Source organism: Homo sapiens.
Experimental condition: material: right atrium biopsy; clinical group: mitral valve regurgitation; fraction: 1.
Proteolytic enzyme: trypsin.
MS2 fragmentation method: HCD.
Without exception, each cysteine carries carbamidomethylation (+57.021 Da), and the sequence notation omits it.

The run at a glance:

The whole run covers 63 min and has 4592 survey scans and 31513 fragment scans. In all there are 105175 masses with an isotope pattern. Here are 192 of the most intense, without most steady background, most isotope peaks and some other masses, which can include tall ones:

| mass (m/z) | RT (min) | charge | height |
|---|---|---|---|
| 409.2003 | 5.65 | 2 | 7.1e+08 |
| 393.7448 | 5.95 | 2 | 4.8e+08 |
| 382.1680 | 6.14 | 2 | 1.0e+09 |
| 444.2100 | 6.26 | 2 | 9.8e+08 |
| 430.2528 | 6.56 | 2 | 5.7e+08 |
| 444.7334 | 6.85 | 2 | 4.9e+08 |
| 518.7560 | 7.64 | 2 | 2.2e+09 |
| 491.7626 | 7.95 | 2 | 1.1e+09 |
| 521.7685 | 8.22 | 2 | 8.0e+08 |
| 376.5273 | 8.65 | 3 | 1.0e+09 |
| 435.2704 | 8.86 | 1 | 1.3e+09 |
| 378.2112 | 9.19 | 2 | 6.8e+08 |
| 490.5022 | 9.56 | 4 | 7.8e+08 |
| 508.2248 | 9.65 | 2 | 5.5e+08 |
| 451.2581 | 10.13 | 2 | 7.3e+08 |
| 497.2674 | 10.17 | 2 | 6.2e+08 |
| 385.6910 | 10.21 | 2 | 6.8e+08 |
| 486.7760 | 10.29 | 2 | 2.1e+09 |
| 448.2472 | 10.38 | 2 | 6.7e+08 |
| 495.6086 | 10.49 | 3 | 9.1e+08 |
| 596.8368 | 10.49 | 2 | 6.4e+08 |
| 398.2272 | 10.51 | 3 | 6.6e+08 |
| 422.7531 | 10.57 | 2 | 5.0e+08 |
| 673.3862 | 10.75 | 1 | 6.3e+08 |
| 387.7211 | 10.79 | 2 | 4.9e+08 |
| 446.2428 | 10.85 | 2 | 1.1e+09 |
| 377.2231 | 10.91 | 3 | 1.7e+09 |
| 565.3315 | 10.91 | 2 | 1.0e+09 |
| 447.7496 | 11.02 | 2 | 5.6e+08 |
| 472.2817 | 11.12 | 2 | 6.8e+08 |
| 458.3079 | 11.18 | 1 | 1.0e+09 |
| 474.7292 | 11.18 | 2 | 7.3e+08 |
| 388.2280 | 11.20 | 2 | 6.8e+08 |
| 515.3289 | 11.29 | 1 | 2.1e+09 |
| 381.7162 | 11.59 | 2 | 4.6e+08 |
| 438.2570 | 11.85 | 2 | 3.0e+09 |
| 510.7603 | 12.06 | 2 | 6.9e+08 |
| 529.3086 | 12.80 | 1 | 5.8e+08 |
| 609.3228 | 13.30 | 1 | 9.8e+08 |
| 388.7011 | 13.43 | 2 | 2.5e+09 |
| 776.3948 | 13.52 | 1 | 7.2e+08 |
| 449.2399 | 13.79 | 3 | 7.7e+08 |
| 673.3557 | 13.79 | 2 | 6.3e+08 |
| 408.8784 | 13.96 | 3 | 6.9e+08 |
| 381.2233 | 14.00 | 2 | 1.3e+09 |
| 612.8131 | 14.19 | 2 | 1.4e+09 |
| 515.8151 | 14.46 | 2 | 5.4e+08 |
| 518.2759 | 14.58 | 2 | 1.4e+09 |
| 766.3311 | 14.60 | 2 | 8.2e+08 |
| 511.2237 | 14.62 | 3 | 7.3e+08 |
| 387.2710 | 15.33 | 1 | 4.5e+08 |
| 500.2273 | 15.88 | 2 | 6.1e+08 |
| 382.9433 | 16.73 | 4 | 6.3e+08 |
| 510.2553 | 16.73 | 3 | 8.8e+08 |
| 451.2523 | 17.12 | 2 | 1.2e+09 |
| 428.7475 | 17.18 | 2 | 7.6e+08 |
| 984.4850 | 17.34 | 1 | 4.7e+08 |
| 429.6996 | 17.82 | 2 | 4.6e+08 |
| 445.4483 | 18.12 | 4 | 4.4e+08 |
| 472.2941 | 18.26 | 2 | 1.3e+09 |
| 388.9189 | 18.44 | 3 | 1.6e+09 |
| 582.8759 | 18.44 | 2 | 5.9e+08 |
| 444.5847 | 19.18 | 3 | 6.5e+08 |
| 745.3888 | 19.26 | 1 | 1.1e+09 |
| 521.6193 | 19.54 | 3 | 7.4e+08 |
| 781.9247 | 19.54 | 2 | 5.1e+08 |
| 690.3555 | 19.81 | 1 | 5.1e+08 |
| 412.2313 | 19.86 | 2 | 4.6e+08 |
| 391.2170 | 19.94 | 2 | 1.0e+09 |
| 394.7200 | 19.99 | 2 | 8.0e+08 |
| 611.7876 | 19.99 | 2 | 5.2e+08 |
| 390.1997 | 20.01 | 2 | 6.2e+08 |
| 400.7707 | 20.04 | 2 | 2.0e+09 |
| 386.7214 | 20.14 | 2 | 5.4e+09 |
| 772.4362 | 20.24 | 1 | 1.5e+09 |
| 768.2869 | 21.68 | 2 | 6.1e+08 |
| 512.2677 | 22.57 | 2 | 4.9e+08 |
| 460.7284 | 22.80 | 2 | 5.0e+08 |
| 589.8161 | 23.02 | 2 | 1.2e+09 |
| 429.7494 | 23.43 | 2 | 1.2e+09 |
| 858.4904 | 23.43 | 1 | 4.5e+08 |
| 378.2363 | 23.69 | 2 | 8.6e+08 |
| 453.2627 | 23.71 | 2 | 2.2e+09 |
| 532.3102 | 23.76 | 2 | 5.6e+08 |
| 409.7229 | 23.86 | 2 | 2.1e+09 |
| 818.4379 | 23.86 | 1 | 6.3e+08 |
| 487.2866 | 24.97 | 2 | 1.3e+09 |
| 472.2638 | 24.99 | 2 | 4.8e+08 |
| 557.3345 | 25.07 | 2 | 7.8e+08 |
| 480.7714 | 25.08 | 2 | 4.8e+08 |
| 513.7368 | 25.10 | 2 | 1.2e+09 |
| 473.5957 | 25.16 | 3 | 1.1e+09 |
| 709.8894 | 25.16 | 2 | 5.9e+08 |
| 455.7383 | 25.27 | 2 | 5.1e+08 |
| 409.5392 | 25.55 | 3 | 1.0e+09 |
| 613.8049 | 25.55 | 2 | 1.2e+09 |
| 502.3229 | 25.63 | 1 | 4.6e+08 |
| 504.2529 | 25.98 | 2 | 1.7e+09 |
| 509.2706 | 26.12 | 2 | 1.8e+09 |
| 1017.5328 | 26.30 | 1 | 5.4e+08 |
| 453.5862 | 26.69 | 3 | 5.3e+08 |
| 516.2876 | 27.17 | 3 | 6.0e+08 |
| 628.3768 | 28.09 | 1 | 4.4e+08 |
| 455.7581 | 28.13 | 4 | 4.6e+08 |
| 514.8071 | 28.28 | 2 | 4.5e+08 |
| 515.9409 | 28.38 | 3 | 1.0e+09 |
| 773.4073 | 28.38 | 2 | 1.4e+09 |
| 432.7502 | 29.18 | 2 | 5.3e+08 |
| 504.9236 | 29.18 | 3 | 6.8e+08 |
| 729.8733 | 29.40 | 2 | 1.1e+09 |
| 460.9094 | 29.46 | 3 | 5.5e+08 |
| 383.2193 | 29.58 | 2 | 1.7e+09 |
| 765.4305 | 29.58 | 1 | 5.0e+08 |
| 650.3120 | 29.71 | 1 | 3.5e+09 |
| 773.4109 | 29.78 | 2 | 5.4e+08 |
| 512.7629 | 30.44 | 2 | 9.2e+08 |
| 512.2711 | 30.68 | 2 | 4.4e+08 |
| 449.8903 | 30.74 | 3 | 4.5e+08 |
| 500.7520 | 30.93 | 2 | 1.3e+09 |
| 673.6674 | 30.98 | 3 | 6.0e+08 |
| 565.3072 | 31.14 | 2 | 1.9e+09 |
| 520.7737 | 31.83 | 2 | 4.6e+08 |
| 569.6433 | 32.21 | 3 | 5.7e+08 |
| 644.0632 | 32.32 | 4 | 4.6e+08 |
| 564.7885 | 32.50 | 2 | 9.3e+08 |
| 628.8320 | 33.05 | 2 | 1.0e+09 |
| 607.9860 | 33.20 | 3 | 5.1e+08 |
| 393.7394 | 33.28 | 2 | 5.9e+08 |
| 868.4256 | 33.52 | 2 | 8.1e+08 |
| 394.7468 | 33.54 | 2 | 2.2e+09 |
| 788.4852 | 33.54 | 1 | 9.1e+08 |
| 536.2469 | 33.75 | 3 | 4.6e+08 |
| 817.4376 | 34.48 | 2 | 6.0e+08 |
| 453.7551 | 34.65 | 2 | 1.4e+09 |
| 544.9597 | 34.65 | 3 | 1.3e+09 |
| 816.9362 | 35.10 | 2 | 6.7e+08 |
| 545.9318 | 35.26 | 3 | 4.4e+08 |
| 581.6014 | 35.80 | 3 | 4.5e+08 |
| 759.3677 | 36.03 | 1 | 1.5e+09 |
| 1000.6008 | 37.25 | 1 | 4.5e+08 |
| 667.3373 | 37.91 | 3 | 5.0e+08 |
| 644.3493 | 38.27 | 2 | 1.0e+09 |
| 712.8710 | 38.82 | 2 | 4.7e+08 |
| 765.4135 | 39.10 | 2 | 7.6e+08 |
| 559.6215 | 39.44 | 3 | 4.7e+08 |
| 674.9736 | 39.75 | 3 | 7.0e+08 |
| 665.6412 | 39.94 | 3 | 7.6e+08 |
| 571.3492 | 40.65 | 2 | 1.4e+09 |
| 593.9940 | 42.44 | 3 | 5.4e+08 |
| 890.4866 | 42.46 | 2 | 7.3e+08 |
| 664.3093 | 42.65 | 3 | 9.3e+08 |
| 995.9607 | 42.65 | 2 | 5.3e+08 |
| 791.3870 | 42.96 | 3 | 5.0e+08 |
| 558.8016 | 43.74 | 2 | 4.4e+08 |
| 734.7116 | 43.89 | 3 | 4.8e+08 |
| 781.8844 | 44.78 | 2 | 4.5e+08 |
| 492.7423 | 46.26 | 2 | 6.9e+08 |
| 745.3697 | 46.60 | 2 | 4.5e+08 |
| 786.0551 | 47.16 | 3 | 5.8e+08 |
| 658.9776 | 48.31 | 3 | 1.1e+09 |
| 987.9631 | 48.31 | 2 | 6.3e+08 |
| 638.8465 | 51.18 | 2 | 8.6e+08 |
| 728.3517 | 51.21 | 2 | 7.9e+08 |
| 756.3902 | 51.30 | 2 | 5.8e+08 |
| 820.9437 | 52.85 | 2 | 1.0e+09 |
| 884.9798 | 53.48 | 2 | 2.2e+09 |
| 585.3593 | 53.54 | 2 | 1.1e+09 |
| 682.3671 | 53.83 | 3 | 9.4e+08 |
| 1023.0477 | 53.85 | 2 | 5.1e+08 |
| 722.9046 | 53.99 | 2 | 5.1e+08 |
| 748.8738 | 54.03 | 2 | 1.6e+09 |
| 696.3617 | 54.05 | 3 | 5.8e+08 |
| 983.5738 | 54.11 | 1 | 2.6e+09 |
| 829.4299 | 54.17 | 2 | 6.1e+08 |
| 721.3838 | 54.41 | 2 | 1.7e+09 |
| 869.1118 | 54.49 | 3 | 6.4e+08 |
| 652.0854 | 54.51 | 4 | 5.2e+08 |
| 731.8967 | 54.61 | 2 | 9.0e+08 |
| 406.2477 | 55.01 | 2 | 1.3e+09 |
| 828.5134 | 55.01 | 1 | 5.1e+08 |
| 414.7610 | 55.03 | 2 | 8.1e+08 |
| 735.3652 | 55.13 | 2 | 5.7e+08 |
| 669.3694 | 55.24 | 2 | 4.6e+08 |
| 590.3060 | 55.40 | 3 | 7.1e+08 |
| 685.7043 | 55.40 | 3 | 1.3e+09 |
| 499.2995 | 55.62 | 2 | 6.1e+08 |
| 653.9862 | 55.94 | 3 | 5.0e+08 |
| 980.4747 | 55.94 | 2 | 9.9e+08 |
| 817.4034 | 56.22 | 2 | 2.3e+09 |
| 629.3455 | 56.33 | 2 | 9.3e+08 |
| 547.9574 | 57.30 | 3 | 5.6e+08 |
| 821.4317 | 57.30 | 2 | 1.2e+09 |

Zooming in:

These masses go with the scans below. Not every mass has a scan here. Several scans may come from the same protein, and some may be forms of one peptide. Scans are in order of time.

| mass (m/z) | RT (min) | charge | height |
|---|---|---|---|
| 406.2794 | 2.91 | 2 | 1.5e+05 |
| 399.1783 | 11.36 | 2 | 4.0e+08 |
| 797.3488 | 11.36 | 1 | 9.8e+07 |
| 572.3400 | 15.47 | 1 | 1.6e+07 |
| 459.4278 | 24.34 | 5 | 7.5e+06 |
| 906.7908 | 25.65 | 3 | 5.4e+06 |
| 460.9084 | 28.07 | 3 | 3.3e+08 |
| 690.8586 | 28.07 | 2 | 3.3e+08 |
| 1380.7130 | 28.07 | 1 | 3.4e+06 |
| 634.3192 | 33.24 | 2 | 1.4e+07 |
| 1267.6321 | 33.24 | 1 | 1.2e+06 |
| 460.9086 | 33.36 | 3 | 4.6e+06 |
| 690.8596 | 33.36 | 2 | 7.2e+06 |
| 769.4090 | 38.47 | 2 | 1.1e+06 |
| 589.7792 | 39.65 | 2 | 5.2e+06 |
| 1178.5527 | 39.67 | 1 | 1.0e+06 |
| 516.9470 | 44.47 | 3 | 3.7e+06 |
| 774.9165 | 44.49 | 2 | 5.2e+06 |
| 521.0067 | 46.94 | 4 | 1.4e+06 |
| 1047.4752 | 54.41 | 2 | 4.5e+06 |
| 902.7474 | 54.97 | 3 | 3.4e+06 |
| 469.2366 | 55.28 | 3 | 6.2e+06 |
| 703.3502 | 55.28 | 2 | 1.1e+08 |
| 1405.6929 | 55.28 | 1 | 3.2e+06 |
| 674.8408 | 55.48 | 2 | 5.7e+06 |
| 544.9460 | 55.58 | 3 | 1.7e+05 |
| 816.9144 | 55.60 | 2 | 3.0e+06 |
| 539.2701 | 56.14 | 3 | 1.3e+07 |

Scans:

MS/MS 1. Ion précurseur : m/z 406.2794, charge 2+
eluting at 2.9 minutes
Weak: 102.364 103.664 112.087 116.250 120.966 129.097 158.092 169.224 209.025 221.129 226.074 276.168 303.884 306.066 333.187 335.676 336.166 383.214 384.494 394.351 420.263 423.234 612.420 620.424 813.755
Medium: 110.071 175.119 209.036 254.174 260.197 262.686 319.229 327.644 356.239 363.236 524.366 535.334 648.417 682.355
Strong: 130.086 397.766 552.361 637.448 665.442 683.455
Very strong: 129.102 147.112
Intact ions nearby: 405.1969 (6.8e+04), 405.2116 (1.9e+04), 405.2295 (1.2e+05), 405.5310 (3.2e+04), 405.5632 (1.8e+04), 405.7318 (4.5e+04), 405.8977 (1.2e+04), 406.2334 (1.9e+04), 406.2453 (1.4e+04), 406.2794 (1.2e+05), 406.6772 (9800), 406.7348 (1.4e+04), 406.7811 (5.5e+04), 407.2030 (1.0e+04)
Interpretation: KARPVLK
Estimated probability: 0.95
Runners-up: none close
Fragment annotation:
m/z 129.102: y1-H2O
m/z 147.112: y1
m/z 665.442: b6
m/z 130.086: y1-NH3
m/z 683.455: y6
m/z 637.448: a6
m/z 397.766: precursor-NH3++
m/z 552.361: b5
m/z 535.334: b5-NH3
m/z 524.366: a5
m/z 648.417: b6-NH3
m/z 356.239: b3
m/z 260.197: y2
m/z 112.087: R-NH3 immonium
m/z 612.420: y5

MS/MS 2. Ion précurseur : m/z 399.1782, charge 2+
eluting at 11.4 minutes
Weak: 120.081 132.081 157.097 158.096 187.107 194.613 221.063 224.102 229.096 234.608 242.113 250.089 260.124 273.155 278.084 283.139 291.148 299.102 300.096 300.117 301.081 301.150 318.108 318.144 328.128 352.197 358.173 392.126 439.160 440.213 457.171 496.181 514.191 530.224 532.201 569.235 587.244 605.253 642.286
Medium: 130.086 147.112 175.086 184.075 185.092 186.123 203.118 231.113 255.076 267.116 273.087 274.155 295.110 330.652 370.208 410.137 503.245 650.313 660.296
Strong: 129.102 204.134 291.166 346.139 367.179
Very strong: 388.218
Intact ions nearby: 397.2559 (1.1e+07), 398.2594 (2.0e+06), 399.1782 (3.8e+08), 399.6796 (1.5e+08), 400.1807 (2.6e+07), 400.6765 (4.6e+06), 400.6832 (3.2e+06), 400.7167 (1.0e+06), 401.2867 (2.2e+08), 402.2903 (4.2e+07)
Interpretation: M[Oxidation]FDPSGK
Estimated probability: 0.99
Runners-up: none close
Fragment annotation:
m/z 388.218: y4
m/z 367.179: precursor-CH4SO++
m/z 346.139: b3-CH4SO
m/z 204.134: y2
m/z 291.166: y3
m/z 129.102: y1-H2O
m/z 267.116: a2
m/z 503.245: y5
m/z 370.208: y4-H2O
m/z 130.086: y1-NH3
m/z 147.112: y1
m/z 650.313: y6
m/z 295.110: b2
m/z 410.137: b3
m/z 231.113: b2-CH4SO
m/z 186.123: y2-H2O
m/z 185.092: int. PS
m/z 120.081: F immonium
m/z 242.113: int. PSG
m/z 273.155: y3-H2O
m/z 224.102: int. PSG-H2O
m/z 587.244: b6-CH4SO
m/z 194.613: y4++
m/z 157.097: int. PS-CO
m/z 530.224: b5-CH4SO
m/z 187.107: y2-NH3
m/z 300.117: int. DPS
m/z 392.126: b3-H2O

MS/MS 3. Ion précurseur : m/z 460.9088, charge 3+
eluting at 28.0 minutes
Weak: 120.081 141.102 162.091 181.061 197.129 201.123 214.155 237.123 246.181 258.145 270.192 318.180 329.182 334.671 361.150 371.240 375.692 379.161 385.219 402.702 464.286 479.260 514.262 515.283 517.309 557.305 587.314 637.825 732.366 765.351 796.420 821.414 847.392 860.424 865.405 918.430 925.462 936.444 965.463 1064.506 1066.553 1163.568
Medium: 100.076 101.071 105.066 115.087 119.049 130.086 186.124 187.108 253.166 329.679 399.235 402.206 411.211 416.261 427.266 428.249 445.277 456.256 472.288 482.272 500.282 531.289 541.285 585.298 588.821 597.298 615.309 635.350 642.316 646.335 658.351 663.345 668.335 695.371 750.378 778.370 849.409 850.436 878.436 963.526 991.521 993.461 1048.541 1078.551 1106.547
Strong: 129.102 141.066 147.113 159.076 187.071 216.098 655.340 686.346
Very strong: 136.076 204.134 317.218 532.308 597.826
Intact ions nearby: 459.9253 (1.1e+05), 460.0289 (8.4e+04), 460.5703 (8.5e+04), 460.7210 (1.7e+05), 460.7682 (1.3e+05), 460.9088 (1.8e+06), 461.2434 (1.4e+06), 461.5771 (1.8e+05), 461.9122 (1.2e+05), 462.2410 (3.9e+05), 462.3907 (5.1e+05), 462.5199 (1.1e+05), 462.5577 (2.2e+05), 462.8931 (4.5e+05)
Interpretation: ADLRETYSQLGK
Estimated probability: 0.99
Runners-up: none close
Fragment annotation:
m/z 136.076: Y immonium
m/z 204.134: y2
m/z 597.826: y10++
m/z 532.308: y5
m/z 317.218: y3
m/z 655.340: y11++
m/z 129.102: y1-H2O
m/z 686.346: b6
m/z 159.076: a2
m/z 147.113: y1
m/z 216.098: int. SQ
m/z 187.071: b2
m/z 428.249: y4-NH3
m/z 186.124: y2-H2O
m/z 130.086: y1-NH3
m/z 695.371: y6
m/z 500.282: int. LRET
m/z 668.335: b6-H2O
m/z 541.285: y9++
m/z 646.335: y11-H2O++
m/z 101.071: Q immonium
m/z 585.298: b5
m/z 588.821: y10-H2O++
m/z 658.351: a6
m/z 445.277: y4
m/z 456.256: b4
m/z 849.409: b7
m/z 427.266: y4-H2O
m/z 187.108: y2-NH3
m/z 399.235: int. LRE
m/z 329.182: int. SQL
m/z 385.219: int. DLR
m/z 821.414: a7
m/z 270.192: int. LR
m/z 557.305: a5
m/z 514.262: int. DLRE
m/z 379.161: int. YSQ
m/z 796.420: y7
m/z 258.145: y5-NH3++
m/z 918.430: b8-H2O
m/z 334.671: b6-H2O++
m/z 1064.506: b9
m/z 515.283: y5-NH3
m/z 925.462: y8
m/z 936.444: b8
m/z 361.150: int. YSQ-H2O

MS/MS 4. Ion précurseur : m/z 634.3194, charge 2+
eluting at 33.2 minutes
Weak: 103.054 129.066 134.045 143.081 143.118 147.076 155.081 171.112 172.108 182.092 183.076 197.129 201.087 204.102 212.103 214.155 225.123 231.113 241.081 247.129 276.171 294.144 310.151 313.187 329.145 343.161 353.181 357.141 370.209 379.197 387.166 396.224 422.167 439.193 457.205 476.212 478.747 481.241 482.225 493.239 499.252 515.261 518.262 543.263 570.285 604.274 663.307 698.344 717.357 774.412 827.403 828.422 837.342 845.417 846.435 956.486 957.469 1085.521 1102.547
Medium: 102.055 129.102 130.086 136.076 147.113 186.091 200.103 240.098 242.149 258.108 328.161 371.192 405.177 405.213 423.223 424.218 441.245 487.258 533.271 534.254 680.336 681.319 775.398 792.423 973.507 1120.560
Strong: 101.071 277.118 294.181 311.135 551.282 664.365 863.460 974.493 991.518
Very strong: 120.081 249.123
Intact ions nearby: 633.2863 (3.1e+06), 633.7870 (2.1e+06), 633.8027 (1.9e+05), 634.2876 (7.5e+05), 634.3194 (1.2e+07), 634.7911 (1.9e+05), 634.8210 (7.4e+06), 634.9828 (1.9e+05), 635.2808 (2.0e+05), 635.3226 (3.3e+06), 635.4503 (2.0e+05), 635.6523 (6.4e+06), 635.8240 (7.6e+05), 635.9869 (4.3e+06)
Interpretation: FEQAQIQEFK
Estimated probability: 0.99
Runners-up: none close
Fragment annotation:
m/z 120.081: F immonium
m/z 249.123: a2
m/z 863.460: y7
m/z 664.365: y5
m/z 277.118: b2
m/z 551.282: y4
m/z 101.071: Q immonium
m/z 991.518: y8
m/z 974.493: y8-NH3
m/z 294.181: y2
m/z 311.135: int. EQA-H2O
m/z 792.423: y6
m/z 405.177: b3
m/z 534.254: y4-NH3
m/z 487.258: y8-H2O++
m/z 775.398: y6-NH3
m/z 405.213: y3-H2O
m/z 200.103: int. QA
m/z 147.113: y1
m/z 423.223: y3
m/z 258.108: int. EQ
m/z 240.098: int. EQ-H2O
m/z 129.102: y1-H2O
m/z 533.271: y4-H2O
m/z 328.161: int. QAQ
m/z 973.507: y8-H2O
m/z 102.055: E immonium
m/z 1120.560: y9
m/z 242.149: int. QI
m/z 371.192: int. IQE
m/z 130.086: y1-NH3
m/z 441.245: int. QAQI
m/z 476.212: b4
m/z 353.181: int. IQE-H2O
m/z 1102.547: y9-H2O
m/z 774.412: y6-H2O
m/z 172.108: int. QA-CO
m/z 329.145: int. EQA
m/z 387.166: b3-H2O
m/z 313.187: int. AQI
m/z 604.274: b5
m/z 370.209: int. QIQ
m/z 827.403: b7-H2O
m/z 717.357: b6
m/z 276.171: y2-H2O
m/z 499.252: int. QIQE
m/z 846.435: y7-NH3
m/z 518.262: int. IQEF
m/z 457.205: int. EQAQ
m/z 845.417: b7
m/z 214.155: int. QI-CO

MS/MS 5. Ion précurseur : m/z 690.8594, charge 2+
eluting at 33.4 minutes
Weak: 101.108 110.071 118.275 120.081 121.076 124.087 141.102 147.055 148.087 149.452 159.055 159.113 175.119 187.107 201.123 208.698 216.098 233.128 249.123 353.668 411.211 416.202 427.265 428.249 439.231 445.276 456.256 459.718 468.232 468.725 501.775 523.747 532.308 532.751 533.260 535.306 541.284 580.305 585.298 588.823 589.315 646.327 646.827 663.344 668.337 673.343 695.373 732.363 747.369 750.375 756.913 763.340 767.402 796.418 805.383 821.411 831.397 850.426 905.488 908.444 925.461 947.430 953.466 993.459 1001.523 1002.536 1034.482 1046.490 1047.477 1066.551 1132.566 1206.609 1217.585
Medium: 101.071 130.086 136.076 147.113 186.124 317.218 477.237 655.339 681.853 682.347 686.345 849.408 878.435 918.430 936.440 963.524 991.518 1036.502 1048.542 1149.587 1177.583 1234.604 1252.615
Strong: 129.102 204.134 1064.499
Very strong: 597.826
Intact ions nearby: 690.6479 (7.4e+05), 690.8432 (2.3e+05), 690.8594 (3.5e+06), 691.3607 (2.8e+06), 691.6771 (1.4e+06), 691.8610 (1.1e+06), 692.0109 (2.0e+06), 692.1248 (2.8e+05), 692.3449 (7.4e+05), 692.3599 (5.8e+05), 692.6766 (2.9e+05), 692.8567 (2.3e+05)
The same neutral mass as scan 3, at another charge, but 5 min later. Recurring here: that scan's y4, y5, y6, y7, y8, y9++, y10++ and y11++.
Interpretation: ADLRETYSQLGK
Estimated probability: 0.99
Runners-up: none close
Fragment annotation:
m/z 597.826: y10++
m/z 204.134: y2
m/z 1064.499: b9
m/z 129.102: y1-H2O
m/z 317.218: y3
m/z 1177.583: b10
m/z 147.113: y1
m/z 1149.587: a10
m/z 1234.604: b11
m/z 936.440: b8
m/z 186.124: y2-H2O
m/z 849.408: b7
m/z 130.086: y1-NH3
m/z 682.347: precursor-NH3++
m/z 1036.502: a9
m/z 655.339: y11++
m/z 136.076: Y immonium
m/z 681.853: precursor-H2O++
m/z 918.430: b8-H2O
m/z 101.071: Q immonium
m/z 686.345: b6
m/z 532.308: y5
m/z 216.098: int. SQ
m/z 523.747: b9-H2O++
m/z 589.315: y10-NH3++
m/z 588.823: y10-H2O++
m/z 532.751: b9++
m/z 1046.490: b9-H2O
m/z 428.249: y4-NH3
m/z 1047.477: b9-NH3
m/z 925.461: y8
m/z 459.718: b8-H2O++
m/z 187.107: y2-NH3
m/z 796.418: y7
m/z 468.725: b8++
m/z 445.276: y4
m/z 908.444: a8
m/z 456.256: b4
m/z 695.373: y6
m/z 1206.609: a11
m/z 821.411: a7
m/z 101.108: K immonium
m/z 1217.585: b11-NH3
m/z 585.298: b5
m/z 416.202: b7-H2O++
m/z 427.265: y4-H2O
m/z 646.827: y11-NH3++
m/z 668.337: b6-H2O
m/z 541.284: y9++
m/z 831.397: b7-H2O
m/z 439.231: b4-NH3

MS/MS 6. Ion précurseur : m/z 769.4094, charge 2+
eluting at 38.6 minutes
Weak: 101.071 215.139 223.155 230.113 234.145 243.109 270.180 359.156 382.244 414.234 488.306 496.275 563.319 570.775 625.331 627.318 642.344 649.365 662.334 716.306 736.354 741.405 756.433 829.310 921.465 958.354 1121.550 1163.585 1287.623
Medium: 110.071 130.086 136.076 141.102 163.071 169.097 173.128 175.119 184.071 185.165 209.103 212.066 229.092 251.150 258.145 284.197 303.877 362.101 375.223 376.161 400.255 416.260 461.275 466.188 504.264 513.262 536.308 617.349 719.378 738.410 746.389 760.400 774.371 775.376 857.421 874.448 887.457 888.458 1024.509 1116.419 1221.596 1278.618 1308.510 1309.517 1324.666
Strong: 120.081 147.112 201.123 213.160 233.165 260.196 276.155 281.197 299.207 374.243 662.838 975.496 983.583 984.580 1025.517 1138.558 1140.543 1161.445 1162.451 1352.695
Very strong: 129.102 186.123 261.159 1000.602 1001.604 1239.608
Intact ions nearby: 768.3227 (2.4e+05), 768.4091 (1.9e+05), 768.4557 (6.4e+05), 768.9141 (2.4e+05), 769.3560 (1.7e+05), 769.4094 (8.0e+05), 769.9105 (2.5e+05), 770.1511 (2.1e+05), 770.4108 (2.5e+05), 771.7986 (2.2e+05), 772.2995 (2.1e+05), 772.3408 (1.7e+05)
Interpretation: unassigned

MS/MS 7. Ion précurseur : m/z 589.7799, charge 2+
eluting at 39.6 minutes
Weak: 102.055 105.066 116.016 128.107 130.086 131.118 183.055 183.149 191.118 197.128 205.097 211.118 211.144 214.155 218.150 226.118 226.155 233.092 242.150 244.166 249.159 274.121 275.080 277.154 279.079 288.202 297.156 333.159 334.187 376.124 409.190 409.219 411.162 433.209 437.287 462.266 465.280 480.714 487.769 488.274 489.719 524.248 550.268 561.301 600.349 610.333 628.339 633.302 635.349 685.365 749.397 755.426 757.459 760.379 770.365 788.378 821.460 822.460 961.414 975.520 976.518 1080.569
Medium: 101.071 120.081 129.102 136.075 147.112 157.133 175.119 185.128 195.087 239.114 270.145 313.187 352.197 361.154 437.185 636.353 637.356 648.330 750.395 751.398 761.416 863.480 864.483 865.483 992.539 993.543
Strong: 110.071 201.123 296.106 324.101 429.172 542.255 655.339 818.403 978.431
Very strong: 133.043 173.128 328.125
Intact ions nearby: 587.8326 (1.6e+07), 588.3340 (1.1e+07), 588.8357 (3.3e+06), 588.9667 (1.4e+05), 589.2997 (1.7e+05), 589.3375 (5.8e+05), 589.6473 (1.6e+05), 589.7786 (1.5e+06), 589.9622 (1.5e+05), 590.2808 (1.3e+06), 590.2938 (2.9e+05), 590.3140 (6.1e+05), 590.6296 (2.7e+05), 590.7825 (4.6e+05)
Interpretation: SLCYIITHGD
Estimated probability: 0.99
Runners-up: none close
Fragment annotation:
m/z 173.128: a2
m/z 133.043: C(cam) immonium
m/z 328.125: y3
m/z 429.172: y4
m/z 655.339: y6
m/z 296.106: int. CY-CO
m/z 542.255: y5
m/z 978.431: y8
m/z 818.403: y7
m/z 110.071: H immonium
m/z 201.123: b2
m/z 324.101: int. CY
m/z 361.154: b3
m/z 437.185: int. LCY
m/z 239.114: int. TH
m/z 136.075: Y immonium
m/z 195.087: int. HG
m/z 352.197: int. ITH
m/z 465.280: int. IITH
m/z 411.162: y4-H2O
m/z 489.719: y8++
m/z 480.714: y8-H2O++
m/z 274.121: int. LC
m/z 550.268: int. LCYI
m/z 277.154: int. YI
m/z 211.118: int. TH-CO
m/z 409.219: int. ITHG
m/z 249.159: int. YI-CO
m/z 334.187: int. ITH-H2O
m/z 524.248: y5-H2O
m/z 333.159: a3

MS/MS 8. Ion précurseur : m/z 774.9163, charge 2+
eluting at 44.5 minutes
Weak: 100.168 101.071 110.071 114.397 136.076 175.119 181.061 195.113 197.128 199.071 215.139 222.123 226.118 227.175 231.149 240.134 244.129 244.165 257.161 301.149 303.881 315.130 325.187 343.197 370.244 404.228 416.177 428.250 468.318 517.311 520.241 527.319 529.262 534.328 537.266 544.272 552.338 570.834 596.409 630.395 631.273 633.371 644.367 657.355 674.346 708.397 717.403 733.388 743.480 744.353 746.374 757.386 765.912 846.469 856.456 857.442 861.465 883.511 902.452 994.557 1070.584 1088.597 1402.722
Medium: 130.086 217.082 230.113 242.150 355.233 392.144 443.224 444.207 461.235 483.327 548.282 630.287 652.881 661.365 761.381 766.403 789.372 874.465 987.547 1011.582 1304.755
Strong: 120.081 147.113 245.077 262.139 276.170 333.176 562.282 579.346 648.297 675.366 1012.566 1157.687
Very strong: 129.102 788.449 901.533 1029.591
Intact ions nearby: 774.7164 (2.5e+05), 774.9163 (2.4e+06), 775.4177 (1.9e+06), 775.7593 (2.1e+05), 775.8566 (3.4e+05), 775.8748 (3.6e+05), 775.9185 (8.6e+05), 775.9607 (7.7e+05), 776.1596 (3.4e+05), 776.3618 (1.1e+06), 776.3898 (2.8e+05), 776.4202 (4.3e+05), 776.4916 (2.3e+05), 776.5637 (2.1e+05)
Interpretation: DEFKQLLLTQADK
Estimated probability: 0.99
Runners-up: none close
Fragment annotation:
m/z 129.102: y1-H2O
m/z 1029.591: y9
m/z 901.533: y8
m/z 788.449: y7
m/z 245.077: b2
m/z 562.282: y5
m/z 675.366: y6
m/z 276.170: int. FK
m/z 1012.566: y9-NH3
m/z 120.081: F immonium
m/z 333.176: y3
m/z 648.297: b5
m/z 262.139: y2
m/z 1157.687: y10
m/z 147.113: y1
m/z 579.346: y10++
m/z 761.381: b6
m/z 461.235: y4
m/z 217.082: a2
m/z 652.881: y11++
m/z 630.287: b5-H2O
m/z 874.465: b7
m/z 766.403: precursor-NH3++
m/z 1011.582: y9-H2O
m/z 130.086: y1-NH3
m/z 392.144: b3
m/z 444.207: y4-NH3
m/z 987.547: b8
m/z 230.113: int. TQ
m/z 1304.755: y11
m/z 355.233: int. QLL
m/z 443.224: y4-H2O
m/z 242.150: int. QL
m/z 483.327: int. KQLL
m/z 416.177: int. TQAD
m/z 520.241: b4
m/z 717.403: y12++
m/z 404.228: int. FKQ
m/z 708.397: y12-H2O++
m/z 1088.597: b9
m/z 101.071: Q immonium
m/z 765.912: precursor-H2O++
m/z 301.149: int. TQA
m/z 631.273: b5-NH3
m/z 744.353: b6-NH3
m/z 857.442: b7-NH3
m/z 315.130: int. QAD
m/z 370.244: int. KQL
m/z 517.311: int. FKQL
m/z 644.367: y11-NH3++
m/z 657.355: y6-H2O
m/z 1402.722: b12
m/z 1070.584: b9-H2O
m/z 846.469: a7
m/z 468.318: int. QLLL
m/z 856.456: b7-H2O
m/z 570.834: y10-NH3++
m/z 197.128: int. LT-H2O
m/z 244.129: y2-H2O
m/z 227.175: int. LL
m/z 544.272: y5-H2O
m/z 257.161: int. KQ
m/z 343.197: int. LTQ
m/z 325.187: int. LTQ-H2O
m/z 215.139: int. LT
m/z 733.388: a6

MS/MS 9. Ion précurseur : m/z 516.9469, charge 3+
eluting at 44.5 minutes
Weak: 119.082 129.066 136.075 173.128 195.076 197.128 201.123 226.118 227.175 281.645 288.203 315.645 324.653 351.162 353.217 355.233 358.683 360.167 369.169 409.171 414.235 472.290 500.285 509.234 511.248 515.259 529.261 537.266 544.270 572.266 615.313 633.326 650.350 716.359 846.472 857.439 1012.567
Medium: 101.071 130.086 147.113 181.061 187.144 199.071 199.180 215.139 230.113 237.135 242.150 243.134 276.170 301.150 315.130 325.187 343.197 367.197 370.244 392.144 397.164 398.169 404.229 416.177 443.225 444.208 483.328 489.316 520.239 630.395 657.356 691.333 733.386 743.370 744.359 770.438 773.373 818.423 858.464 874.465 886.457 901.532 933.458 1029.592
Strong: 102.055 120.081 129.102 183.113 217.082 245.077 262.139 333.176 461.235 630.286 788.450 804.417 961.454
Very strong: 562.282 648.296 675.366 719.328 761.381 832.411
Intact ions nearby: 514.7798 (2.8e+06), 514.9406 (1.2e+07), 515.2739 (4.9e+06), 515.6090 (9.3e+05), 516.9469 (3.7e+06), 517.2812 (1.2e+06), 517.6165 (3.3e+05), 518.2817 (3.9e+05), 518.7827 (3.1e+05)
The same neutral mass as scan 8, in a different charge state and at about the same time. The peaks in common include that scan's y2, y3, y4, y5, y6, y7, y8 and y9.
Interpretation: DEFKQLLLTQADK
Estimated probability: 0.99
Runners-up: none close
Fragment annotation:
m/z 675.366: y6
m/z 562.282: y5
m/z 761.381: b6
m/z 648.296: b5
m/z 129.102: y1-H2O
m/z 333.176: y3
m/z 217.082: a2
m/z 245.077: b2
m/z 630.286: b5-H2O
m/z 102.055: E immonium
m/z 461.235: y4
m/z 788.450: y7
m/z 120.081: F immonium
m/z 262.139: y2
m/z 874.465: b7
m/z 444.208: y4-NH3
m/z 276.170: int. FK
m/z 657.356: y6-H2O
m/z 520.239: b4
m/z 147.113: y1
m/z 230.113: int. TQ
m/z 187.144: int. LT-CO
m/z 101.071: Q immonium
m/z 370.244: int. KQL
m/z 443.225: y4-H2O
m/z 392.144: b3
m/z 325.187: int. LTQ-H2O
m/z 404.229: int. FKQ
m/z 215.139: int. LT
m/z 315.130: int. QAD
m/z 743.370: b6-H2O
m/z 733.386: a6
m/z 483.328: int. KQLL
m/z 130.086: y1-NH3
m/z 901.532: y8
m/z 416.177: int. TQAD
m/z 744.359: b6-NH3
m/z 1029.592: y9
m/z 301.150: int. TQA
m/z 242.150: int. QL
m/z 770.438: y7-H2O
m/z 199.180: int. LL-CO
m/z 343.197: int. LTQ
m/z 197.128: int. LT-H2O
m/z 355.233: int. QLL
m/z 281.645: y5++
m/z 315.645: b5-H2O++
m/z 414.235: int. LTQA
m/z 1012.567: y9-NH3
m/z 544.270: y5-H2O
m/z 846.472: a7
m/z 857.439: b7-NH3
m/z 324.653: b5++
m/z 227.175: int. LL

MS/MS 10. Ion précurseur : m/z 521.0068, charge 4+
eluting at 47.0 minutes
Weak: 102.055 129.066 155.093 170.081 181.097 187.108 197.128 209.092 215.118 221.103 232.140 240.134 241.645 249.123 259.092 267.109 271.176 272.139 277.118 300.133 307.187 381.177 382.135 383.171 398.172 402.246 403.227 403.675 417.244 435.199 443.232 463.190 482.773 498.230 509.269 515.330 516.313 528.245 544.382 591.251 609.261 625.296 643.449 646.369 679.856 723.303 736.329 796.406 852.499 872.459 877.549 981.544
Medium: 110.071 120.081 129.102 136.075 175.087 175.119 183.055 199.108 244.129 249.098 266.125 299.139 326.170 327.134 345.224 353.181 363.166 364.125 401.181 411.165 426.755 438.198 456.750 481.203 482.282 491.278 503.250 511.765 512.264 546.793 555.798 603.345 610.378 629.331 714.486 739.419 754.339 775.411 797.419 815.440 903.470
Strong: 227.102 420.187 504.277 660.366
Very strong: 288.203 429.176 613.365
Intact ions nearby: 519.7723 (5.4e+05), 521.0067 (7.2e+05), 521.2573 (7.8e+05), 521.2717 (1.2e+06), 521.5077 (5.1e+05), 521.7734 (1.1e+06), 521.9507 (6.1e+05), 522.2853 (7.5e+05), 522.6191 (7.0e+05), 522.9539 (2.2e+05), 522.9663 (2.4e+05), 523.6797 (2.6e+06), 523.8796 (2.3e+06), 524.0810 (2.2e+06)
Interpretation: EHDVQNTFEELEKHLGR
Estimated probability: 0.99
Runners-up: none close
Fragment annotation:
m/z 110.071: H immonium
m/z 175.119: y1
m/z 120.081: F immonium
m/z 482.282: y4
m/z 555.798: y9++
m/z 363.166: int. NTF
m/z 629.331: y10++
m/z 546.793: y9-H2O++
m/z 739.419: y6
m/z 249.098: b2-H2O
m/z 364.125: b3-H2O
m/z 345.224: y3
m/z 426.755: y7++
m/z 491.278: y8++
m/z 481.203: b4
m/z 610.378: y5
m/z 382.135: b3
m/z 463.190: b4-H2O
m/z 232.140: y2
m/z 102.055: a1
m/z 267.109: b2
m/z 609.261: b5
m/z 241.645: y4++
m/z 981.544: y8
m/z 852.499: y7
m/z 679.856: y11++
m/z 723.303: b6
m/z 591.251: b5-H2O
m/z 403.675: b7-H2O++

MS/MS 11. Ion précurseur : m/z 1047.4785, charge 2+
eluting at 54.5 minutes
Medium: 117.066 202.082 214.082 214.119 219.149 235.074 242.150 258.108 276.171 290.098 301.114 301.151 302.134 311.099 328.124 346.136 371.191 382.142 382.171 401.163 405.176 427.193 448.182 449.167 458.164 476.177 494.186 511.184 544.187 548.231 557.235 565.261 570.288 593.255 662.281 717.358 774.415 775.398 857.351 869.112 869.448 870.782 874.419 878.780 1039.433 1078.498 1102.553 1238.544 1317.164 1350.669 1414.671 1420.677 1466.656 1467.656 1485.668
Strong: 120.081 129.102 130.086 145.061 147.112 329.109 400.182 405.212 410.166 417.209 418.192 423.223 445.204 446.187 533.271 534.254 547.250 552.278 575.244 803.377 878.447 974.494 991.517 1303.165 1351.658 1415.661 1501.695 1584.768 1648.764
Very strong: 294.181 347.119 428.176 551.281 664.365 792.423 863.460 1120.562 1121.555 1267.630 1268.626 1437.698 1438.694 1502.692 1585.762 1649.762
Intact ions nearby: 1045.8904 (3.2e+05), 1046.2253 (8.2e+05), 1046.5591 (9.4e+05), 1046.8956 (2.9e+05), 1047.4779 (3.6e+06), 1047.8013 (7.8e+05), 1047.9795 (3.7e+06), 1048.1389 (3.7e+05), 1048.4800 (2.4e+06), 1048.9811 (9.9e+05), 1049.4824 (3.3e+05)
Relative to scan 4, this peptide measures about 826.32 Da heavier. Shared peaks include that scan's y2, y3, y4, y5, y6, y7, y8 and y9.
Interpretation: GSSN[Deamidated]VFSM[Oxidation]FEQAQIQEFK
Estimated probability: 0.80
Runners-up: another sequence or form (0.20)
Fragment annotation:
m/z 551.281: y4
m/z 664.365: y5
m/z 863.460: y7
m/z 294.181: y2
m/z 1268.626: y10 iso1
m/z 1502.692: y12 iso1
m/z 1438.694: y12-CH4SO iso1
m/z 347.119: b4
m/z 1267.630: y10
m/z 428.176: b5-H2O
m/z 1120.562: y9
m/z 792.423: y6
m/z 1585.762: y13-CH4SO iso1
m/z 1649.762: y13 iso1
m/z 1437.698: y12-CH4SO
m/z 446.187: b5
m/z 1501.695: y12
m/z 405.212: y3-H2O
m/z 534.254: y4-NH3
m/z 329.109: b4-H2O
m/z 991.517: y8
m/z 129.102: y1-H2O
m/z 423.223: y3
m/z 147.112: y1
m/z 418.192: a5
m/z 1584.768: y13-CH4SO
m/z 1648.764: y13
m/z 120.081: F immonium
m/z 533.271: y4-H2O
m/z 145.061: b2
m/z 974.494: y8-NH3
m/z 130.086: y1-NH3
m/z 575.244: b6-H2O
m/z 775.398: y6-NH3
m/z 1350.669: y11-CH4SO
m/z 1414.671: y11
m/z 235.074: int. SM[Oxidation]
m/z 214.082: b3-H2O
m/z 382.142: int. FSM[Oxidation]
m/z 405.176: int. FEQ
m/z 874.419: y14++
m/z 593.255: b6
m/z 258.108: int. EQ
m/z 302.134: int. SN[Deamidated]V
m/z 565.261: a6
m/z 371.191: int. IQE
m/z 290.098: int. SSN[Deamidated]
m/z 774.415: y6-H2O
m/z 662.281: b7-H2O
m/z 511.184: int. SM[Oxidation]FE
m/z 1102.553: y9-H2O
m/z 117.066: a2
m/z 276.171: y2-H2O
m/z 1039.433: b10-CH4SO
m/z 242.150: int. QI

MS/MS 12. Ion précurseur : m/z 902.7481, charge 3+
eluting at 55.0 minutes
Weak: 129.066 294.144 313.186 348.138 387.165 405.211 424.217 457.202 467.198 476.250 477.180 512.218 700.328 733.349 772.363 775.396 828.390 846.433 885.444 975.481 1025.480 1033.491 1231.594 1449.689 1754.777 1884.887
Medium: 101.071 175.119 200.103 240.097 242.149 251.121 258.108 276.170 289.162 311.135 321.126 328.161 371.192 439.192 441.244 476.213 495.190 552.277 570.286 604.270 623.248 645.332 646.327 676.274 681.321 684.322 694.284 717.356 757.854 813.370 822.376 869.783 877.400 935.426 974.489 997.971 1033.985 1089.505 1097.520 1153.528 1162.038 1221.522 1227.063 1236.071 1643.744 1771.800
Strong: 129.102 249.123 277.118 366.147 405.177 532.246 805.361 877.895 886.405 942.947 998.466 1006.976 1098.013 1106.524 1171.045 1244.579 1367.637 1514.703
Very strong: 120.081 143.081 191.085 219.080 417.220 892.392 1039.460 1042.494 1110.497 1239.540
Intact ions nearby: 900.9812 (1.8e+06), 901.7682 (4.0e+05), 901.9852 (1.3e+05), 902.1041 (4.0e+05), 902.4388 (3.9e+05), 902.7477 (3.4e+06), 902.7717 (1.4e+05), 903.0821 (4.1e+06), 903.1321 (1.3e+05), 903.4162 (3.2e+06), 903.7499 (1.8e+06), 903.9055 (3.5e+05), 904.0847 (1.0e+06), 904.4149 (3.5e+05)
Interpretation: SMFEQAQIQEFKEAFSCIDQNR
Estimated probability: 0.99
Runners-up: none close
Fragment annotation:
m/z 120.081: F immonium
m/z 191.085: a2
m/z 892.392: y7
m/z 219.080: b2
m/z 1039.460: y8
m/z 1042.494: y17++
m/z 1110.497: y9
m/z 1239.540: y10
m/z 417.220: y3
m/z 277.118: int. FE
m/z 1244.579: y20++
m/z 1098.013: y18-NH3++
m/z 1171.045: y19++
m/z 1106.524: y18++
m/z 942.947: y15++
m/z 805.361: y6
m/z 1006.976: y16++
m/z 1367.637: y11
m/z 532.246: y4
m/z 366.147: b3
m/z 405.177: int. FEQ
m/z 998.466: y16-NH3++
m/z 877.895: y14-NH3++
m/z 886.405: y14++
m/z 249.123: int. FE-CO
m/z 1514.703: y12
m/z 200.103: int. QA
m/z 645.332: y5
m/z 258.108: int. EQ
m/z 495.190: b4
m/z 877.400: y14-H2O++
m/z 1162.038: y19-H2O++
m/z 757.854: y12++
m/z 1643.744: y13
m/z 175.119: y1
m/z 328.161: int. QAQ
m/z 684.322: y11++
m/z 101.071: Q immonium
m/z 1771.800: y14
m/z 1097.520: y18-H2O++
m/z 822.376: y13++
m/z 694.284: b6
m/z 997.971: y16-H2O++
m/z 240.097: int. EQ-H2O
m/z 1236.071: y20-NH3++
m/z 242.149: int. QI
m/z 476.213: int. FEQA
m/z 276.170: int. FK
m/z 1033.985: y17-NH3++
m/z 371.192: int. IQE
m/z 813.370: y13-H2O++
m/z 623.248: b5
m/z 676.274: b6-H2O
m/z 289.162: y2
m/z 1221.522: y10-H2O
m/z 935.426: b8
m/z 441.244: int. QAQI
m/z 476.250: int. FKEA
m/z 1754.777: y14-NH3
m/z 477.180: b4-H2O
m/z 1884.887: y15
m/z 467.198: a4
m/z 457.202: int. EQAQ
m/z 405.211: int. EFK
m/z 348.138: b3-H2O
m/z 1033.491: y17-H2O++
m/z 313.186: int. AQI
m/z 387.165: int. FEQ-H2O
m/z 1449.689: b12-H2O

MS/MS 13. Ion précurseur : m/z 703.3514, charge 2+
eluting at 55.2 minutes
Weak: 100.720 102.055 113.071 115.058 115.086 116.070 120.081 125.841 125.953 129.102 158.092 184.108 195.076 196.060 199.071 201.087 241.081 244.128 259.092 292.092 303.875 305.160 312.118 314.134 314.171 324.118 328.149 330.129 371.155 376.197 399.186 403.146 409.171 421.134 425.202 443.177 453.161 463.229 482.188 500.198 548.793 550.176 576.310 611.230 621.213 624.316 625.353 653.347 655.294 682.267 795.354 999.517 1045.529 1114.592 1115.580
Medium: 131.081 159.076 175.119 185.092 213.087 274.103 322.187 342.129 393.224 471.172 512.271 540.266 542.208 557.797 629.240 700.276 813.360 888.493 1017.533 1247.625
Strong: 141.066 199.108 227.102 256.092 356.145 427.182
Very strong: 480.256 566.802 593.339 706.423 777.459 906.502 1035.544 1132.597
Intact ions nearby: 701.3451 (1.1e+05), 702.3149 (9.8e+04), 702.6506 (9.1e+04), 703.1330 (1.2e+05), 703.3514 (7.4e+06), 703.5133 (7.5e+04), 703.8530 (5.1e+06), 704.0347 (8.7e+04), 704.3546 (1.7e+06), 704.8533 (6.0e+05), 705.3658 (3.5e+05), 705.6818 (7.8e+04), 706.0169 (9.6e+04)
Interpretation: GTDPEEAILSAFR
Estimated probability: 0.99
Runners-up: none close
Fragment annotation:
m/z 777.459: y7
m/z 906.502: y8
m/z 593.339: y5
m/z 1132.597: y10
m/z 706.423: y6
m/z 480.256: y4
m/z 1035.544: y9
m/z 566.802: y10++
m/z 227.102: int. PE
m/z 356.145: int. PEE
m/z 141.066: b2-H2O
m/z 427.182: int. PEEA
m/z 256.092: b3-H2O
m/z 199.108: int. PE-CO
m/z 393.224: y3
m/z 540.266: int. PEEAI
m/z 557.797: y10-H2O++
m/z 175.119: y1
m/z 1247.625: y11
m/z 342.129: int. DPE
m/z 1017.533: y9-H2O
m/z 322.187: y2
m/z 888.493: y8-H2O
m/z 700.276: b7
m/z 471.172: int. DPEE
m/z 185.092: int. DP-CO
m/z 213.087: int. DP
m/z 131.081: a2
m/z 629.240: b6
m/z 159.076: b2
m/z 274.103: b3
m/z 813.360: b8
m/z 682.267: b7-H2O
m/z 500.198: b5
m/z 305.160: y2-NH3
m/z 611.230: b6-H2O
m/z 330.129: int. EEA
m/z 482.188: b5-H2O
m/z 102.055: E immonium
m/z 653.347: int. PEEAIL
m/z 371.155: b4
m/z 795.354: b8-H2O
m/z 324.118: int. DPE-H2O
m/z 1114.592: y10-H2O
m/z 463.229: y4-NH3
m/z 120.081: F immonium
m/z 259.092: int. EE
m/z 1115.580: y10-NH3
m/z 624.316: y11++
m/z 241.081: int. EE-H2O
m/z 314.134: int. TDP
m/z 443.177: int. TDPE
m/z 158.092: y1-NH3
m/z 314.171: int. EAI
m/z 376.197: y3-NH3
m/z 312.118: int. EEA-H2O
m/z 201.087: int. EA
m/z 576.310: y5-NH3

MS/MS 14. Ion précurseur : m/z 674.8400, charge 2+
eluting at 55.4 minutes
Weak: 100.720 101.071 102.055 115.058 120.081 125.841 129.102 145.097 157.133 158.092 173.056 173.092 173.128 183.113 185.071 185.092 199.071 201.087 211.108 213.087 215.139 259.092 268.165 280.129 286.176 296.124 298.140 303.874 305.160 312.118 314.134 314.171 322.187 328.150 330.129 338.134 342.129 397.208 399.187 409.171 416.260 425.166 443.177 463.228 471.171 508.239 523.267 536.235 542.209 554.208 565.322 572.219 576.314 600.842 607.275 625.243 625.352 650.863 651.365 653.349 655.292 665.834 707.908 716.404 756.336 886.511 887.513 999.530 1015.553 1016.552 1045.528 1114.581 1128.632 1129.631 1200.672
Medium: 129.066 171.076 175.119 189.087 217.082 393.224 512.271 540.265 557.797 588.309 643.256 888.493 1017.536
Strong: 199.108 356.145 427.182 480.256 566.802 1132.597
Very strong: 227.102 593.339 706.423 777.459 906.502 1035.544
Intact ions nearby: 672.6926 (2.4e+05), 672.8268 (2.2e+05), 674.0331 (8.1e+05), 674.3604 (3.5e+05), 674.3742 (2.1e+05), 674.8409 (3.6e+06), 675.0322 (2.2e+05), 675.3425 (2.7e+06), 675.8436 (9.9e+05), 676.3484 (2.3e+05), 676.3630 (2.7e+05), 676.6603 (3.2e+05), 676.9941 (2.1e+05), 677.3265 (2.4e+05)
Compared with scan 13, the neutral mass is about 57.02 Da lighter. The peaks in common include scan 13's y4, y5, y6, y7, y8, y9, y10 and y10++. Shifted by that mass: that scan's b3 to 217.082 (b2 here), b4 to 314.134 (b3 here), b5 to 443.177 (b4 here), b6 to 572.219 (b5 here), b7 to 643.256 (b6 here).
Interpretation: TDPEEAILSAFR
Estimated probability: 0.99
Runners-up: none close
Fragment annotation:
m/z 906.502: y8
m/z 777.459: y7
m/z 593.339: y5
m/z 1035.544: y9
m/z 227.102: int. PE
m/z 706.423: y6
m/z 1132.597: y10
m/z 566.802: y10++
m/z 480.256: y4
m/z 356.145: int. PEE
m/z 199.108: int. PE-CO
m/z 427.182: int. PEEA
m/z 217.082: b2
m/z 189.087: a2
m/z 540.265: int. PEEAI
m/z 557.797: y10-H2O++
m/z 175.119: y1
m/z 1017.536: y9-H2O
m/z 393.224: y3
m/z 888.493: y8-H2O
m/z 643.256: b6
m/z 322.187: y2
m/z 305.160: y2-NH3
m/z 102.055: E immonium
m/z 653.349: int. PEEAIL
m/z 572.219: b5
m/z 330.129: int. EEA
m/z 342.129: int. DPE
m/z 120.081: F immonium
m/z 756.336: b7
m/z 213.087: int. DP
m/z 443.177: b4
m/z 259.092: int. EE
m/z 625.243: b6-H2O
m/z 554.208: b5-H2O
m/z 471.171: int. DPEE
m/z 463.228: y4-NH3
m/z 201.087: int. EA
m/z 314.171: int. EAI
m/z 314.134: b3
m/z 158.092: y1-NH3
m/z 296.124: b3-H2O
m/z 576.314: y5-NH3
m/z 185.092: int. DP-CO
m/z 173.092: int. EA-CO
m/z 1114.581: y10-H2O
m/z 312.118: int. EEA-H2O
m/z 425.166: b4-H2O
m/z 665.834: precursor-H2O++
m/z 199.071: b2-H2O
m/z 338.134: int. PEE-H2O

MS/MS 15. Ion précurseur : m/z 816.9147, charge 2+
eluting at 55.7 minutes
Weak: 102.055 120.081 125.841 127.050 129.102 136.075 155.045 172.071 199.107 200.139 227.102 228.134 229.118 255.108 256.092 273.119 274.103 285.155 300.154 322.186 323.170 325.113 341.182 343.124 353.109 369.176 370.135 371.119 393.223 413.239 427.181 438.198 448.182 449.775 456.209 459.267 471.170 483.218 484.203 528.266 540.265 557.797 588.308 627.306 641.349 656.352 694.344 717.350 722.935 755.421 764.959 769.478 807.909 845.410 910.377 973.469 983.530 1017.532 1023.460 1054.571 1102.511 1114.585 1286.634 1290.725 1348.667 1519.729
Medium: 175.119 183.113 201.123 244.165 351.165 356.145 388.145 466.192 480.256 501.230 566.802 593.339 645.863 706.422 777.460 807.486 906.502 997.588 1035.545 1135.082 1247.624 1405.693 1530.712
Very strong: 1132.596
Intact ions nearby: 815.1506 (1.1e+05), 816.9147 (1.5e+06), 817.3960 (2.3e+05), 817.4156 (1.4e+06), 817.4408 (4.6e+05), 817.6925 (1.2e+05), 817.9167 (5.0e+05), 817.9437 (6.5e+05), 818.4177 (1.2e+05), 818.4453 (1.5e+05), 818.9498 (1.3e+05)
Relative to scan 13, this peptide measures about 227.13 Da heavier. Recurring here: scan 13's y5, y6, y7, y8, y9, y10, y10++ and y11. Moved by the same mass: scan 13's b3 to 501.230 (b5 here).
Interpretation: LNGTDPEEAILSAFR
Estimated probability: 0.99
Runners-up: none close
Fragment annotation:
m/z 1132.596: y10
m/z 777.460: y7
m/z 906.502: y8
m/z 1247.624: y11
m/z 593.339: y5
m/z 1405.693: y13
m/z 706.422: y6
m/z 480.256: y4
m/z 566.802: y10++
m/z 201.123: int. LS
m/z 183.113: int. LS-H2O
m/z 1035.545: y9
m/z 501.230: b5
m/z 175.119: y1
m/z 388.145: int. NGTD
m/z 356.145: int. PEE
m/z 227.102: int. PE
m/z 484.203: b5-NH3
m/z 120.081: F immonium
m/z 1348.667: y12
m/z 393.223: y3
m/z 228.134: b2
m/z 1114.585: y10-H2O
m/z 427.181: int. PEEA
m/z 369.176: b4-NH3
m/z 557.797: y10-H2O++
m/z 256.092: int. GTD-H2O
m/z 255.108: int. NGT-H2O
m/z 483.218: b5-H2O
m/z 322.186: y2
m/z 199.107: int. PE-CO
m/z 102.055: E immonium
m/z 273.119: int. NGT
m/z 285.155: b3
m/z 540.265: int. PEEAI
m/z 694.344: y13-H2O++
m/z 1017.532: y9-H2O
m/z 910.377: b9-NH3
m/z 1519.729: y14
m/z 172.071: int. NG
m/z 471.170: int. DPEE
m/z 1023.460: b10-NH3
m/z 274.103: int. GTD
m/z 200.139: a2
m/z 807.909: precursor-H2O++

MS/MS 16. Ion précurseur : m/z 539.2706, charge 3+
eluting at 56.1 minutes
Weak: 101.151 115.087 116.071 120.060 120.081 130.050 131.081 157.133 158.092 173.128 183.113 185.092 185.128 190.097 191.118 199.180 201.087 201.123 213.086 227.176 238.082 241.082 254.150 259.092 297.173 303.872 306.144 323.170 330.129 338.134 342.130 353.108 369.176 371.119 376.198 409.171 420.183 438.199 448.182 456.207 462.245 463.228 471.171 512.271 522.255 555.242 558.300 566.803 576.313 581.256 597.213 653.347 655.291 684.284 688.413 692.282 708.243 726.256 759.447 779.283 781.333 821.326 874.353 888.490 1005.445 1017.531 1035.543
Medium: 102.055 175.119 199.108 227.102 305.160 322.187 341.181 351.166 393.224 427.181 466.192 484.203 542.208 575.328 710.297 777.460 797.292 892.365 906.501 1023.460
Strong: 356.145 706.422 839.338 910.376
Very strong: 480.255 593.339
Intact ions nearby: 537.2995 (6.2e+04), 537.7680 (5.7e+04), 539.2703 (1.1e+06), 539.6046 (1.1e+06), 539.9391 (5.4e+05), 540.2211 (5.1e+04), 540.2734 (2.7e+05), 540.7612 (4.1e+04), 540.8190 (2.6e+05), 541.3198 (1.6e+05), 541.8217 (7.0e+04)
Relative to scan 15, this peptide measures about 17.02 Da lighter. The peaks in common include that scan's y3, y4, y5, y6, y7, y8, y9 and y10++. Moved by the same mass: scan 15's b5 to 484.203.
Interpretation: LN[Ammonia-loss]GTDPEEAILSAFR
Estimated probability: 0.70
Runners-up: another sequence or form (0.30)
Fragment annotation:
m/z 593.339: y5
m/z 480.255: y4
m/z 910.376: b9
m/z 706.422: y6
m/z 839.338: b8
m/z 356.145: int. PEE
m/z 393.224: y3
m/z 777.460: y7
m/z 427.181: int. PEEA
m/z 175.119: y1
m/z 227.102: int. PE
m/z 906.501: y8
m/z 102.055: E immonium
m/z 710.297: b7
m/z 484.203: b5
m/z 305.160: y2-NH3
m/z 892.365: b9-H2O
m/z 1023.460: b10
m/z 322.187: y2
m/z 351.166: b4-H2O
m/z 341.181: a4
m/z 466.192: b5-H2O
m/z 199.108: int. PE-CO
m/z 575.328: y5-H2O
m/z 199.180: int. IL-CO
m/z 120.081: F immonium
m/z 157.133: int. AI-CO
m/z 821.326: b8-H2O
m/z 1035.543: y9
m/z 463.228: y4-NH3
m/z 581.256: b6
m/z 201.123: int. LS
m/z 371.119: int. N[Ammonia-loss]GTD
m/z 158.092: y1-NH3
m/z 369.176: b4
m/z 576.313: y5-NH3
m/z 471.171: int. DPEE
m/z 183.113: a2
m/z 376.198: y3-NH3
m/z 1005.445: b10-H2O
m/z 342.130: int. DPE
m/z 297.173: y5++
m/z 173.128: int. LS-CO
m/z 888.490: y8-H2O
m/z 185.128: int. AI
m/z 462.245: y4-H2O
m/z 338.134: int. PEE-H2O
m/z 692.282: b7-H2O
m/z 259.092: int. EE
m/z 227.176: int. IL
m/z 566.803: y10++
m/z 185.092: int. DP-CO
m/z 688.413: y6-H2O
m/z 201.087: int. EA
m/z 213.086: int. DP
m/z 330.129: int. EEA
m/z 759.447: y7-H2O
m/z 456.207: a5
m/z 1017.531: y9-H2O
m/z 241.082: int. EE-H2O
m/z 306.144: int. SAF
m/z 653.347: int. PEEAIL

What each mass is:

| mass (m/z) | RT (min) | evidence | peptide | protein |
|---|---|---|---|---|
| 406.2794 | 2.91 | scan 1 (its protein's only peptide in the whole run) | KARPVLK | TP53RK (rests on one peptide) |
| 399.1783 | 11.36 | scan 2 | M[Oxidation]FDPSGK | MYL7 |
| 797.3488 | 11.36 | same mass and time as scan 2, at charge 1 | M[Oxidation]FDPSGK | MYL7 |
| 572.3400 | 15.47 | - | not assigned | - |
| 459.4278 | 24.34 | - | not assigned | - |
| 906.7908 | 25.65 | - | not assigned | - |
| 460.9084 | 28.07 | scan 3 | ADLRETYSQLGK | MYL7 |
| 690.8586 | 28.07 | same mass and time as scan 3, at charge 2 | ADLRETYSQLGK | MYL7 |
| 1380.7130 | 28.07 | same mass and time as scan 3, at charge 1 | ADLRETYSQLGK | MYL7 |
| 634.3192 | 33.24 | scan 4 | FEQAQIQEFK | MYL7 |
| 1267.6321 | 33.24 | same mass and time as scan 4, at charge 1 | FEQAQIQEFK | MYL7 |
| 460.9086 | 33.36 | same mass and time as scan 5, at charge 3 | ADLRETYSQLGK | MYL7 |
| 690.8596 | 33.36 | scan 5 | ADLRETYSQLGK | MYL7 |
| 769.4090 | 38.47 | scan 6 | not assigned | - |
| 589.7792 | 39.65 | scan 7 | SLCYIITHGD | MYL7 |
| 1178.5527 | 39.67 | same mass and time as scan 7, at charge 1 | SLCYIITHGD | MYL7 |
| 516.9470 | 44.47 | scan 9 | DEFKQLLLTQADK | MYL7 |
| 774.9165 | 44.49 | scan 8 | DEFKQLLLTQADK | MYL7 |
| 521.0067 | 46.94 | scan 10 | EHDVQNTFEELEKHLGR | CBR4 |
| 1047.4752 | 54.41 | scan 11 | GSSN[Deamidated]VFSM[Oxidation]FEQAQIQEFK (uncertain) | MYL7, if the peptide is right |
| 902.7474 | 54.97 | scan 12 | SMFEQAQIQEFKEAFSCIDQNR | MYL7 |
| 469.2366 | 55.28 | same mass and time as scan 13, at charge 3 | GTDPEEAILSAFR | MYL7 |
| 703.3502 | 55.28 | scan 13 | GTDPEEAILSAFR | MYL7 |
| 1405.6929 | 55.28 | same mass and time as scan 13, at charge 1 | GTDPEEAILSAFR | MYL7 |
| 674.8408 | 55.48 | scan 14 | TDPEEAILSAFR | MYL7 |
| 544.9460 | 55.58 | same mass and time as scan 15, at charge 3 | LNGTDPEEAILSAFR | MYL7 |
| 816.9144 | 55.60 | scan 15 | LNGTDPEEAILSAFR | MYL7 |
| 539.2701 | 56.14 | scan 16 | LN[Ammonia-loss]GTDPEEAILSAFR (uncertain) | MYL7, if the peptide is right |

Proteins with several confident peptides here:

- Scans 2, 3, 4, 5, 7, 8, 9, 12, 13, 14 and 15: 9 peptides of Myosin regulatory light chain 2, atrial isoform (MYL7, Q01449). These scans cover residues 27-48, 55-66, 98-119, 125-137 and 162-171 of its 175 residues. Scans 11 and 16 may belong here too.